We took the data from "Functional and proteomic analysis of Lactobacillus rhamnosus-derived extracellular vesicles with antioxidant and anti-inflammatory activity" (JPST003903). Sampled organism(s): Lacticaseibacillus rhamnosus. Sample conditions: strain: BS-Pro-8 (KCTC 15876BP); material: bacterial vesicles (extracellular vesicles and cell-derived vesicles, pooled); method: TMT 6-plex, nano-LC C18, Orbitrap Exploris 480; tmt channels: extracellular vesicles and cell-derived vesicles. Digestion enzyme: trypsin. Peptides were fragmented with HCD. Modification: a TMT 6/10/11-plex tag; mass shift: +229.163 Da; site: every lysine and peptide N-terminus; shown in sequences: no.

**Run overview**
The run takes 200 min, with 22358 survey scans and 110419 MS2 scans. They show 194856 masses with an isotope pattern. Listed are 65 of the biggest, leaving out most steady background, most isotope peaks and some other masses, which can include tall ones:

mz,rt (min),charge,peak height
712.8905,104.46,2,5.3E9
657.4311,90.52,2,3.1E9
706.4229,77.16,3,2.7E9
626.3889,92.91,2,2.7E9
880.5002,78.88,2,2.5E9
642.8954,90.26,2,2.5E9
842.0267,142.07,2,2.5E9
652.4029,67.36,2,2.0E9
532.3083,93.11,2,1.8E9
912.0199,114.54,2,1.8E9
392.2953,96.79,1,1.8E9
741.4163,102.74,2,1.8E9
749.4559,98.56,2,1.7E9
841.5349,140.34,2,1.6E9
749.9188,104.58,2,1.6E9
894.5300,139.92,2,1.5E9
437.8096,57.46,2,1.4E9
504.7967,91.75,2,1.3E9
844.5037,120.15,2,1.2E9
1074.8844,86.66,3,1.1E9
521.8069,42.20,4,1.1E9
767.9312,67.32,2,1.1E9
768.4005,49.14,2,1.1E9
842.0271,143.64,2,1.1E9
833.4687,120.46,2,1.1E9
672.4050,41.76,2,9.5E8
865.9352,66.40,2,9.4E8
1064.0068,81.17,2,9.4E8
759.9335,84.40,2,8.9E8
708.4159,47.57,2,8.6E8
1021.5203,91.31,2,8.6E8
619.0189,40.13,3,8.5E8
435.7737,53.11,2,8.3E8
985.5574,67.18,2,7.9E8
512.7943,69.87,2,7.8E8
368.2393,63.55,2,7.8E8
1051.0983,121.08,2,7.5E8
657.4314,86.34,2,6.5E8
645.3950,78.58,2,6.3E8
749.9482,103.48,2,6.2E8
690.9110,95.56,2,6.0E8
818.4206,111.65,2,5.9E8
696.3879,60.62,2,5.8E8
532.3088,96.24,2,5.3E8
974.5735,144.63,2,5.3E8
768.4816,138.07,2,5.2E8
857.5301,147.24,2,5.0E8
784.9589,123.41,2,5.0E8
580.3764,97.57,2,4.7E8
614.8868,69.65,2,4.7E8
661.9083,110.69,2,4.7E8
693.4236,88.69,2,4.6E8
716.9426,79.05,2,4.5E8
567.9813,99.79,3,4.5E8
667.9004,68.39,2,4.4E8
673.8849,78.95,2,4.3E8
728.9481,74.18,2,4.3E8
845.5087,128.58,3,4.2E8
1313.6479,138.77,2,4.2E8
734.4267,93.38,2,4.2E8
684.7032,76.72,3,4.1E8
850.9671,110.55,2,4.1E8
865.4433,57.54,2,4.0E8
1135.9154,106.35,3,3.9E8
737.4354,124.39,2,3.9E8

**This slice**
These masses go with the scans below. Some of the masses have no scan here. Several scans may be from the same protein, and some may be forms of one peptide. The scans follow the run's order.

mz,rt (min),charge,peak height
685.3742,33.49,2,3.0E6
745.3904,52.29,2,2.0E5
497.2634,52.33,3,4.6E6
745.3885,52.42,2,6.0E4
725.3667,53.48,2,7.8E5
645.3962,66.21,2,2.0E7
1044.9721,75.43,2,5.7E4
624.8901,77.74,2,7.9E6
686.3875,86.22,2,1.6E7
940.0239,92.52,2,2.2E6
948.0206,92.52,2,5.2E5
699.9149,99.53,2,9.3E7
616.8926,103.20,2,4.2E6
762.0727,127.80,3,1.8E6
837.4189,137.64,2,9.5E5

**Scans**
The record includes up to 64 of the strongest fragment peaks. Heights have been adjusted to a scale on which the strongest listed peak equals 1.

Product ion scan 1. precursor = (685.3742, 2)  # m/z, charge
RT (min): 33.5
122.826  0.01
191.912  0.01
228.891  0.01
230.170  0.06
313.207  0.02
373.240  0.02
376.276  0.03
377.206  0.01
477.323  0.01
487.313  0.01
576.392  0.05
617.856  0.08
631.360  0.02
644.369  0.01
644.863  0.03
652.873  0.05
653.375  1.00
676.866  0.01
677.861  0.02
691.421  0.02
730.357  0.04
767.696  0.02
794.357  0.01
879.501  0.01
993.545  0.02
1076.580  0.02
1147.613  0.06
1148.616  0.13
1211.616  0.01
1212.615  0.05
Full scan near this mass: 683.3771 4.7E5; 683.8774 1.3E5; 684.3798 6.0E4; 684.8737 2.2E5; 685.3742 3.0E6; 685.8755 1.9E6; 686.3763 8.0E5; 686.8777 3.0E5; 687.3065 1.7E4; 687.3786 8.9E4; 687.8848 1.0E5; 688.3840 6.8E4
Interpretation: M[Oxidation]NSTDVTK (90%)
From: Galactokinase (galK, Q29ZI9)
Explained peaks: [(230.17, "cleaved tag"), (376.28, "y1+"), (377.21, "b1+"), (477.32, "y2+"), (576.39, "y3+"), (653.38, "prec-CH4SO++"), (676.87, "prec-NH3++"), (691.42, "y4+"), (730.36, "b5-CH4SO+"), (794.36, "b5+"), (879.50, "y6+"), (993.55, "y7+")]

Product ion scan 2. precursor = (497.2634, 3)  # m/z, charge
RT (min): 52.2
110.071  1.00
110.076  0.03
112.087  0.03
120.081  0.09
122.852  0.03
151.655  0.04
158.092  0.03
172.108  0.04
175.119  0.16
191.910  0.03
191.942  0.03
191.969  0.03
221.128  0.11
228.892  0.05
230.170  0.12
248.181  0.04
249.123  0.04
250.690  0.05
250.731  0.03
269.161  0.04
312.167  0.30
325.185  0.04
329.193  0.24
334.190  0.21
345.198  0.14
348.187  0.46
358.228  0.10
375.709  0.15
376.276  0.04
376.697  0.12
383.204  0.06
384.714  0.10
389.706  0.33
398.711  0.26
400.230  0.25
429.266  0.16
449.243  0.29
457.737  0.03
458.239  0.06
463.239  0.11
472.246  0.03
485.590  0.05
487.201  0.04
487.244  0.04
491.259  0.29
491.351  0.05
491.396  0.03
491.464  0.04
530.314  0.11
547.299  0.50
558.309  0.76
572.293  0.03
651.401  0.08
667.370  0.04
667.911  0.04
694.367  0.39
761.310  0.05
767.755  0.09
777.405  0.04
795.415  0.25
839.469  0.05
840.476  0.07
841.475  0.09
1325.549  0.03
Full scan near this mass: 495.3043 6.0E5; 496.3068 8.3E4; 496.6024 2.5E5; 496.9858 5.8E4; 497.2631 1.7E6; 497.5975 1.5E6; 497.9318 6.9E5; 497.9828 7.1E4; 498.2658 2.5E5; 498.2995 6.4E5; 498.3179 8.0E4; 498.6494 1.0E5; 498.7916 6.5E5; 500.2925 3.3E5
Interpretation: QAEHTFFAPGR (99%)
From: Galactokinase (galK, Q29ZI9)
Explained peaks: [(110.07, "immonium H"), (112.09, "immonium R-NH3"), (120.08, "immonium F"), (158.09, "y1-NH3+"), (175.12, "y1+"), (221.13, "internal TF-CO"), (230.17, "cleaved tag"), (249.12, "internal TF"), (312.17, "y3-NH3+"), (329.19, "y3+"), (348.19, "b4++"), (358.23, "b1+"), (383.20, "y4-NH3+"), (389.71, "b5-H2O++"), (398.71, "b5++"), (400.23, "y4+"), (429.27, "b2+"), (457.74, "y8-H2O++"), (463.24, "b6-H2O++"), (472.25, "b6++"), (491.26, "prec-H2O+++"), (530.31, "a3+"), (547.30, "y5+"), (558.31, "b3+"), (572.29, "b8-H2O++"), (694.37, "y6+"), (777.41, "y7-H2O+"), (795.42, "y7+")]

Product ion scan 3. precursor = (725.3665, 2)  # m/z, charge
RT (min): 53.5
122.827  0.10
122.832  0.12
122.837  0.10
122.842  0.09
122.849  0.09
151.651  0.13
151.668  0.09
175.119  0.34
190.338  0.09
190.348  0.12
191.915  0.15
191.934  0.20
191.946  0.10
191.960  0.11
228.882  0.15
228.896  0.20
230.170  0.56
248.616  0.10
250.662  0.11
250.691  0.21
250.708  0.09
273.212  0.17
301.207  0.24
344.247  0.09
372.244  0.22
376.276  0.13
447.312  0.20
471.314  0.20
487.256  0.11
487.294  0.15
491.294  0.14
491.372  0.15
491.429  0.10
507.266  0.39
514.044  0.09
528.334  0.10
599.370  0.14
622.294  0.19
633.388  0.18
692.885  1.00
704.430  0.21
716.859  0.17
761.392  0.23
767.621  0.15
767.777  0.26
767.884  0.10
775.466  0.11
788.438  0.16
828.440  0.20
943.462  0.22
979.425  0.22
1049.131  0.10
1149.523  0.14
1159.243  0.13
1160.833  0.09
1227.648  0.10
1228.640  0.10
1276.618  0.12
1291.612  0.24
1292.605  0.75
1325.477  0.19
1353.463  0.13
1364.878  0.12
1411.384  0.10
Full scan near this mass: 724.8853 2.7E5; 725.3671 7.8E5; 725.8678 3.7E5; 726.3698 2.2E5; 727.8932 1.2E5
Interpretation: AAVGANDDNAFR (99%)
From: Galactokinase (galK, Q29ZI9)
Explained peaks: [(175.12, "y1+"), (230.17, "cleaved tag"), (273.21, "a1+"), (301.21, "b1+"), (344.25, "a2+"), (372.24, "b2+"), (471.31, "b3+"), (507.27, "y4+"), (528.33, "b4+"), (599.37, "b5+"), (622.29, "y5+"), (716.86, "prec-NH3++"), (828.44, "b7+"), (943.46, "b8+"), (979.43, "y9+"), (1149.52, "y11+")]

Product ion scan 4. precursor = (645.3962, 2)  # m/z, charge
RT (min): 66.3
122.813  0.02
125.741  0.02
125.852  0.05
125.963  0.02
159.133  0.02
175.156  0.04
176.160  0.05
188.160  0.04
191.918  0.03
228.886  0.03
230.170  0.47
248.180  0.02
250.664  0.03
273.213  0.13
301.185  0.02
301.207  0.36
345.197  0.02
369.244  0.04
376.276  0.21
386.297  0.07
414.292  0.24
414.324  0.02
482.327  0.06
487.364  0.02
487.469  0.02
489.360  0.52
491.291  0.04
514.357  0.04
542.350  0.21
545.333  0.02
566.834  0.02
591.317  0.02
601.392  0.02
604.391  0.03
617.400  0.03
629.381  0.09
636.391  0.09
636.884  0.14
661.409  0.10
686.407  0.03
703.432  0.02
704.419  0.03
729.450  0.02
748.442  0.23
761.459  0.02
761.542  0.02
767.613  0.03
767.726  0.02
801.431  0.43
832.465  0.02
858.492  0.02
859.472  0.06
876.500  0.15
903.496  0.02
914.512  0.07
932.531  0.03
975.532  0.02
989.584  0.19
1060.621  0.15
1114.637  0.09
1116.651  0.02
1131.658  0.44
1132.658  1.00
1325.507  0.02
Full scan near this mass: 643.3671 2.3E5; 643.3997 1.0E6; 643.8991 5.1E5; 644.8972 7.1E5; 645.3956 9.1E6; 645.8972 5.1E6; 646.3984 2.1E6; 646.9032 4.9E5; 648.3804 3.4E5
Interpretation: ALQSGDLK (99%)
From: Galactokinase (galK, Q29ZI9)
Explained peaks: [(230.17, "cleaved tag"), (273.21, "a1+"), (301.21, "b1+"), (376.28, "y1+"), (386.30, "a2+"), (414.29, "b2+"), (489.36, "y2+"), (514.36, "a3+"), (542.35, "b3+"), (601.39, "a4+"), (604.39, "y3+"), (629.38, "b4+"), (636.39, "prec-H2O++"), (636.88, "prec-NH3++"), (661.41, "y4+"), (686.41, "b5+"), (748.44, "y5+"), (801.43, "b6+"), (858.49, "y6-H2O+"), (859.47, "y6-NH3+"), (876.50, "y6+"), (914.51, "b7+"), (989.58, "y7+")]

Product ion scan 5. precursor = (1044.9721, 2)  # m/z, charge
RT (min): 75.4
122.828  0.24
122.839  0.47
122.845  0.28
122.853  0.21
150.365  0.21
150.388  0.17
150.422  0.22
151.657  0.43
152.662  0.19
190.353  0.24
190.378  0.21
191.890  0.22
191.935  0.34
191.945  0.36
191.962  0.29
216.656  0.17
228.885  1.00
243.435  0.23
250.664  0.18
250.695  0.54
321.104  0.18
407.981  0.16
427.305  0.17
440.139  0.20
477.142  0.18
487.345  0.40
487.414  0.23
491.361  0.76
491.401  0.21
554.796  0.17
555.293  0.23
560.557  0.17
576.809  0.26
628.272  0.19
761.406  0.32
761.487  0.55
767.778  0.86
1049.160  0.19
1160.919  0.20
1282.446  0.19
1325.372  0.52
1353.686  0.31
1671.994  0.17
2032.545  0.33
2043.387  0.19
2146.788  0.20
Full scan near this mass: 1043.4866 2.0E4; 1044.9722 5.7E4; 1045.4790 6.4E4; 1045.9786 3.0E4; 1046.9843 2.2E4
Interpretation: no peptide assigned

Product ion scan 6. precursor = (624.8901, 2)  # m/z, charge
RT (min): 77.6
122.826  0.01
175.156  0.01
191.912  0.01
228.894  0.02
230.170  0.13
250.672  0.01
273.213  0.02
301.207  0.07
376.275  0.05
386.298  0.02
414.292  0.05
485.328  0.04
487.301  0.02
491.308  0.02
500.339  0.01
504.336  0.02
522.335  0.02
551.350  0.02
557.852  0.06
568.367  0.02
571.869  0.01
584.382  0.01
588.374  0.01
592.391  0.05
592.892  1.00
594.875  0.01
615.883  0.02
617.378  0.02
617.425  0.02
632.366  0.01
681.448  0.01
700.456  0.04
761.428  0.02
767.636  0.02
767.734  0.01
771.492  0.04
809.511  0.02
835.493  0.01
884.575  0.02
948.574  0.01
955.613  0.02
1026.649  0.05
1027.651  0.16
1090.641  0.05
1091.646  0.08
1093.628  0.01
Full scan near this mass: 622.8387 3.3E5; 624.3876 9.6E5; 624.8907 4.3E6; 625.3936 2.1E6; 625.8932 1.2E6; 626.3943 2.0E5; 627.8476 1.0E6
Interpretation: ALAM[Oxidation]LQK (90%)
From: Galactokinase (galK, Q29ZI9)
Explained peaks: [(230.17, "cleaved tag"), (273.21, "a1+"), (301.21, "b1+"), (376.28, "y1+"), (386.30, "a2+"), (414.29, "b2+"), (485.33, "b3+"), (504.34, "y2+"), (568.37, "b4-CH4SO+"), (592.89, "prec-CH4SO++"), (615.88, "prec-H2O++"), (617.43, "y3+"), (632.37, "b4+"), (681.45, "b5-CH4SO+"), (700.46, "y4-CH4SO+"), (771.49, "y5-CH4SO+"), (809.51, "b6-CH4SO+"), (835.49, "y5+"), (884.58, "y6-CH4SO+"), (948.57, "y6+")]

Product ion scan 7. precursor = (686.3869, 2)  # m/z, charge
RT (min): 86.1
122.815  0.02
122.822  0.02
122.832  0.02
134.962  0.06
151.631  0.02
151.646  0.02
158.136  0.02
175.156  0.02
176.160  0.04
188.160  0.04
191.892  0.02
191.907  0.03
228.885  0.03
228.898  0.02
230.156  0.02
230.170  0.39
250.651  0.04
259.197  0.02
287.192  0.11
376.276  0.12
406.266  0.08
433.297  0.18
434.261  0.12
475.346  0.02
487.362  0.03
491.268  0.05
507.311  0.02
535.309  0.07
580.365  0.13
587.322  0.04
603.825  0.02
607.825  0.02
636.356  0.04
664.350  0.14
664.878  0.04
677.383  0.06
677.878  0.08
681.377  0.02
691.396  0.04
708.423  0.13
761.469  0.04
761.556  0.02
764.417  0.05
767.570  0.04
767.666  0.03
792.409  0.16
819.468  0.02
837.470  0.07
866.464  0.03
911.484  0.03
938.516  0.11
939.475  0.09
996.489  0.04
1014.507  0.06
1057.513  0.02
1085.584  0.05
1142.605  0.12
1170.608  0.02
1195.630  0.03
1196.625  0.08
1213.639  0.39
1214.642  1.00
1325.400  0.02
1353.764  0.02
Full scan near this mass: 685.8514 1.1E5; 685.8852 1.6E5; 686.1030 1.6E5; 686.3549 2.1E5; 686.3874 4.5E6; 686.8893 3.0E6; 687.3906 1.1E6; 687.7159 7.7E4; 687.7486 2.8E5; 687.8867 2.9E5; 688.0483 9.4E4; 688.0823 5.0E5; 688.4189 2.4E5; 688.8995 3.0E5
Interpretation: GFTEQFGK (99%)
From: Galactokinase (galK, Q29ZI9)
Explained peaks: [(230.17, "cleaved tag"), (259.20, "a1+"), (287.19, "b1+"), (376.28, "y1+"), (406.27, "a2+"), (433.30, "y2+"), (434.26, "b2+"), (507.31, "a3+"), (535.31, "b3+"), (580.37, "y3+"), (636.36, "a4+"), (664.35, "b4+"), (677.38, "prec-H2O++"), (677.88, "prec-NH3++"), (691.40, "y4-NH3+"), (708.42, "y4+"), (764.42, "a5+"), (792.41, "b5+"), (837.47, "y5+"), (911.48, "a6+"), (938.52, "y6+"), (939.48, "b6+"), (1085.58, "y7+")]

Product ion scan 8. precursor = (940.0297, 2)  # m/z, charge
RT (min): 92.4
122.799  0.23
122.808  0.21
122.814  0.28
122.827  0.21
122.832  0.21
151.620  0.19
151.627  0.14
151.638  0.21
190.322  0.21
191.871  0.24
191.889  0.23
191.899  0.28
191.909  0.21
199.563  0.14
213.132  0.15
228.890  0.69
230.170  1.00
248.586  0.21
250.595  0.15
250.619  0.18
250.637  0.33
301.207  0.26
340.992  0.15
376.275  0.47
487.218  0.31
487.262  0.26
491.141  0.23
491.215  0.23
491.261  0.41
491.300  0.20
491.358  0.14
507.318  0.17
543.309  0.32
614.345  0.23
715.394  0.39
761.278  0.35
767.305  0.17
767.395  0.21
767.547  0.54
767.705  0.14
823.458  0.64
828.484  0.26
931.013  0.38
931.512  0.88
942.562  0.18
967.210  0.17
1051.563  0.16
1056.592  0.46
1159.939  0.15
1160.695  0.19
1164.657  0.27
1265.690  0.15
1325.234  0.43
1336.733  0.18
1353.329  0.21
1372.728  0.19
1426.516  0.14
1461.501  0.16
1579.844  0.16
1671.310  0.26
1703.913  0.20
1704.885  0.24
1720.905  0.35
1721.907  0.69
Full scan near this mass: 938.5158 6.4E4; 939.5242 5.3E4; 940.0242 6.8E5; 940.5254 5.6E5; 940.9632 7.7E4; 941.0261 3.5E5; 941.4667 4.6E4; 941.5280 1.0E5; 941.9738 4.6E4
Interpretation: ANQATLLDTNTMK (90%)
From: Galactokinase (galK, Q29ZI9)
Explained peaks: [(230.17, "cleaved tag"), (301.21, "b1+"), (376.28, "y1+"), (507.32, "y2+"), (543.31, "b3+"), (614.35, "b4+"), (715.39, "b5+"), (823.46, "y5+"), (828.48, "b6+"), (931.01, "prec-H2O++"), (931.51, "prec-NH3++"), (1051.56, "y7+"), (1056.59, "b8+"), (1164.66, "y8+"), (1265.69, "y9+"), (1336.73, "y10+"), (1372.73, "b11+")]

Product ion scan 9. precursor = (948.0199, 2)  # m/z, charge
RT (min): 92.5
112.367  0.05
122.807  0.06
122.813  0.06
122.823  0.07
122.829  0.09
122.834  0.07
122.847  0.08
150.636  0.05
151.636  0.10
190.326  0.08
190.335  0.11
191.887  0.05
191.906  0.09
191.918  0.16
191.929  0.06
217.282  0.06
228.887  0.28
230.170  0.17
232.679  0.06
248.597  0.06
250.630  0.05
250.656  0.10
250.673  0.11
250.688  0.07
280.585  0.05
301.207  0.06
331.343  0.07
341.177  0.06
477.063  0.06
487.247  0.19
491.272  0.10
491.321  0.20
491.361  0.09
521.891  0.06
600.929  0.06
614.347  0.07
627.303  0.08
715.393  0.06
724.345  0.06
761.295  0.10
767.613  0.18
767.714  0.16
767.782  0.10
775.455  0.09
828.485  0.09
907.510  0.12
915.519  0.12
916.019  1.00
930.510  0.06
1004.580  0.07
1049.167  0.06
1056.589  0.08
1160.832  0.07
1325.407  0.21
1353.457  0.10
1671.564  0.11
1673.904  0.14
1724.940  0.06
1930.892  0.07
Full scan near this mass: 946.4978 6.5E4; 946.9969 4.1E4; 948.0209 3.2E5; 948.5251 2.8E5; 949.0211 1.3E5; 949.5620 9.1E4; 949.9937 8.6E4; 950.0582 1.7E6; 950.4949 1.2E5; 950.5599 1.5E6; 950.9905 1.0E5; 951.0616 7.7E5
Compared with scan 8, the neutral mass is about 15.98 Da heavier. Recurring here: that scan's b1+, b4+, b5+, b6+ and b8+.
Interpretation: ANQATLLDTNTM[Oxidation]K (90%)
From: Galactokinase (galK, Q29ZI9)
Explained peaks: [(230.17, "cleaved tag"), (301.21, "b1+"), (614.35, "b4+"), (715.39, "b5+"), (775.46, "y5-CH4SO+"), (828.49, "b6+"), (916.02, "prec-CH4SO++"), (1056.59, "b8+")]

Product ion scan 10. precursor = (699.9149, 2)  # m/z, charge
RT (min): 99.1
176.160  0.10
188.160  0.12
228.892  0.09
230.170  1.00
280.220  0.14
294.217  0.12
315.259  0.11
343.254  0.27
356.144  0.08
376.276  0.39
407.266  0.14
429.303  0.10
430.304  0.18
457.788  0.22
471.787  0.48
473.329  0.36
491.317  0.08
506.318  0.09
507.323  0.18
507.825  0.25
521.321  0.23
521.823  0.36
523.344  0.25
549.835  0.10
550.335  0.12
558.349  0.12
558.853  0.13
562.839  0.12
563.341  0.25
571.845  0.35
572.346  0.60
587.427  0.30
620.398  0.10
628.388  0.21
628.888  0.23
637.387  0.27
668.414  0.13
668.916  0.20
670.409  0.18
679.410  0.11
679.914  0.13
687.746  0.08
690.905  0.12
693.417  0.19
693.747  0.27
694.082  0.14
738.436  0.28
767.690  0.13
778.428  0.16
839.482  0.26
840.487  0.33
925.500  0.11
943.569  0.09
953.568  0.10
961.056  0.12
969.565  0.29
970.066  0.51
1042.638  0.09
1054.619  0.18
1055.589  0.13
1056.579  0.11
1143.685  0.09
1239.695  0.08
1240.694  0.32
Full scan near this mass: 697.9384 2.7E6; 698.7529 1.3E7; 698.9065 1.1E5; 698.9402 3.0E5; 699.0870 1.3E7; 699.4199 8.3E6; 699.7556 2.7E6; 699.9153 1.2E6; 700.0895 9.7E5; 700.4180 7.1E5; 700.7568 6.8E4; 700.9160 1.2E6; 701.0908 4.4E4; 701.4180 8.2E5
Interpretation: LYSANFPK isolated at M+1 (70%)
From: Galactokinase (galK, Q29ZI9), if the peptide is right
Explained peaks: [(230.17, "cleaved tag"), (315.26, "a1+"), (343.25, "b1+"), (376.28, "y1+"), (473.33, "y2+"), (506.32, "b2+"), (507.32, "b2+ 13C"), (620.40, "y3+"), (690.91, "prec-NH3++"), (778.43, "b5+"), (925.50, "b6+")]

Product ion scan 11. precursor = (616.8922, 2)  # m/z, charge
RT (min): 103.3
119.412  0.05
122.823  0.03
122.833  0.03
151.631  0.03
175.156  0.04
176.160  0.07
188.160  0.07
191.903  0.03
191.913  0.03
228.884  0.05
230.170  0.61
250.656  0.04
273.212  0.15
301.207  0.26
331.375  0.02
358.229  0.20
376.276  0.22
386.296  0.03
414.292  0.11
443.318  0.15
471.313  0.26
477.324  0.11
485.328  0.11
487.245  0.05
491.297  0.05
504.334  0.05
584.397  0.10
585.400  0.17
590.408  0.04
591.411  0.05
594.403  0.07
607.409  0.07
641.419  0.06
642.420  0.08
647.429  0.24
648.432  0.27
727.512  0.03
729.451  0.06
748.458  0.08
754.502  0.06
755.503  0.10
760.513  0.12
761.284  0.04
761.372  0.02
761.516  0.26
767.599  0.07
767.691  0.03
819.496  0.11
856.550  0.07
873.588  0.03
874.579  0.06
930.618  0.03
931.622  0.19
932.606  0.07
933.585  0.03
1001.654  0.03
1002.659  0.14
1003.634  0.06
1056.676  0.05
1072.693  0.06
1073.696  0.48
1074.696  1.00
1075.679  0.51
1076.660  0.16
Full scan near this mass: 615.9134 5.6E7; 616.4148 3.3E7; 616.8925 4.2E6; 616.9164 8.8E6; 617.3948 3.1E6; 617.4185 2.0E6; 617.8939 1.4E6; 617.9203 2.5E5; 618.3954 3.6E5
Against scan 6, this peptide measures about 16.00 Da lighter. Shared peaks include scan 6's b1+, b2+, b3+, y1+ and y2+. Moved by the same mass: that scan's y5+ to 819.50.
Interpretation: ALAMLQK (90%)
From: Galactokinase (galK, Q29ZI9)
Explained peaks: [(230.17, "cleaved tag"), (273.21, "a1+"), (301.21, "b1+"), (376.28, "y1+"), (386.30, "a2+"), (414.29, "b2+"), (485.33, "b3+"), (504.33, "y2+"), (729.45, "b5+"), (748.46, "y4+"), (819.50, "y5+")]
Likely co-fragmented peptide: AGIIGLTK/2 at m/z 615.91, with b2+ 358.23, b3+ 471.31, y2+ 477.32, b4+ 584.40, y3+ 590.41, b5+ 641.42, y4+ 647.43, b6+ 754.50, y5+ 760.51, y7+ 930.62

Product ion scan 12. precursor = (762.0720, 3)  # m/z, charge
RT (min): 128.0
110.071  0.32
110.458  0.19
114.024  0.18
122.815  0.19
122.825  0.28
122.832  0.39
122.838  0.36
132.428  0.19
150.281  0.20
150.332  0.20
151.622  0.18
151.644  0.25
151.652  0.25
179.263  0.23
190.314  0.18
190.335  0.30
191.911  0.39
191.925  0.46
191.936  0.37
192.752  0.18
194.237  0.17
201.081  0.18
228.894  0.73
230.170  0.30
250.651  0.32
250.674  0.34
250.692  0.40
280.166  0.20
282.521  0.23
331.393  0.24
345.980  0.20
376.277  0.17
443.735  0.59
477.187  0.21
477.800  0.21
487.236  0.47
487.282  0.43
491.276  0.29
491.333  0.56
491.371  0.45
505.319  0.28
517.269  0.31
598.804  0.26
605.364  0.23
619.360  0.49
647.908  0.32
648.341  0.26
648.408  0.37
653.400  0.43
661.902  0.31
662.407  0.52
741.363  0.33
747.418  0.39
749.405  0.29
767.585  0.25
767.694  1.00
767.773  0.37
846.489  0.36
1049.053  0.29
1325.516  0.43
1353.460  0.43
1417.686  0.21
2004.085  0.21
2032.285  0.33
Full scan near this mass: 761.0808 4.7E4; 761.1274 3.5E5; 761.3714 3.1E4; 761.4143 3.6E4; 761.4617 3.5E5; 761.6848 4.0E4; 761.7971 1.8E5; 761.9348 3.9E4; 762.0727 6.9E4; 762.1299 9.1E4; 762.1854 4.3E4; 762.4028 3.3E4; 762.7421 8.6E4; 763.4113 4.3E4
Interpretation: IGYDAHFYVADIADGAK (90%)
From: Galactokinase (galK, Q29ZI9)
Explained peaks: [(110.07, "immonium H"), (230.17, "cleaved tag"), (376.28, "y1+"), (443.74, "b6++"), (517.27, "b7++"), (598.80, "b8++"), (619.36, "y4+"), (648.34, "b9++"), (741.36, "b11++"), (749.41, "b5+")]

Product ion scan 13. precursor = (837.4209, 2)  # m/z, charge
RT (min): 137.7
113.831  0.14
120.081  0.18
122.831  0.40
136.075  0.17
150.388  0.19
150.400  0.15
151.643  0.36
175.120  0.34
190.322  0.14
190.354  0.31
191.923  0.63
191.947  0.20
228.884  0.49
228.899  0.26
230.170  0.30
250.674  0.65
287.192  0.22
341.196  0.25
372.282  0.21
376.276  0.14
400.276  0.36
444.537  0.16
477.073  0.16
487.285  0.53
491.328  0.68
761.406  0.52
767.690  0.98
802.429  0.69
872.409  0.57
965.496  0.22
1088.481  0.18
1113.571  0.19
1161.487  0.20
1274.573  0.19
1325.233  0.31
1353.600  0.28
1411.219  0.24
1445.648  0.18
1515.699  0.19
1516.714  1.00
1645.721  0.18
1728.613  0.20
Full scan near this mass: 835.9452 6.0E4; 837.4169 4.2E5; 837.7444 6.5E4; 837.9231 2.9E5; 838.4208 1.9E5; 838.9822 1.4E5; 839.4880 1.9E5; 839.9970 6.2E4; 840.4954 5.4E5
Interpretation: GLWTDYFQGMAR (99%)
From: Galactokinase (galK, Q29ZI9)
Explained peaks: [(120.08, "immonium F"), (136.08, "immonium Y"), (175.12, "y1+"), (230.17, "cleaved tag"), (287.19, "b1+"), (372.28, "a2+"), (400.28, "b2+"), (802.43, "b5+"), (872.41, "y7+"), (965.50, "b6+"), (1088.48, "y9+"), (1274.57, "y10+")]

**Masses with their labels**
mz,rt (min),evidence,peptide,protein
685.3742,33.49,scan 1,M[Oxidation]NSTDVTK,galK
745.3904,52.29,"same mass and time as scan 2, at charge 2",QAEHTFFAPGR,galK
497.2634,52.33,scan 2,QAEHTFFAPGR,galK
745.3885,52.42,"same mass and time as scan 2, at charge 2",QAEHTFFAPGR,galK
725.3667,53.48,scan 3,AAVGANDDNAFR,galK
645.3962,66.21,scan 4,ALQSGDLK,galK
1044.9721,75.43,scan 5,no label,-
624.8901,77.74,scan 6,ALAM[Oxidation]LQK,galK
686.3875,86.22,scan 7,GFTEQFGK,galK
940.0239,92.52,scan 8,ANQATLLDTNTMK,galK
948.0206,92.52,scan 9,ANQATLLDTNTM[Oxidation]K,galK
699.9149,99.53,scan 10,LYSANFPK isolated at M+1 (uncertain),"galK, if the peptide is right"
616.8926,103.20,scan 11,ALAMLQK,galK
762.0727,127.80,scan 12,IGYDAHFYVADIADGAK,galK
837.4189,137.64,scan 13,GLWTDYFQGMAR,galK

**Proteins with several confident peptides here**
- Scans 1, 2, 3, 4, 6, 7, 8, 9, 11, 12 and 13: 9 peptides of Galactokinase (galK, Q29ZI9). These scans cover residues 1-27, 53-64, 89-100, 183-195, 234-240, 287-294 and 369-385 of its 388 residues. Scan 10 may belong here too.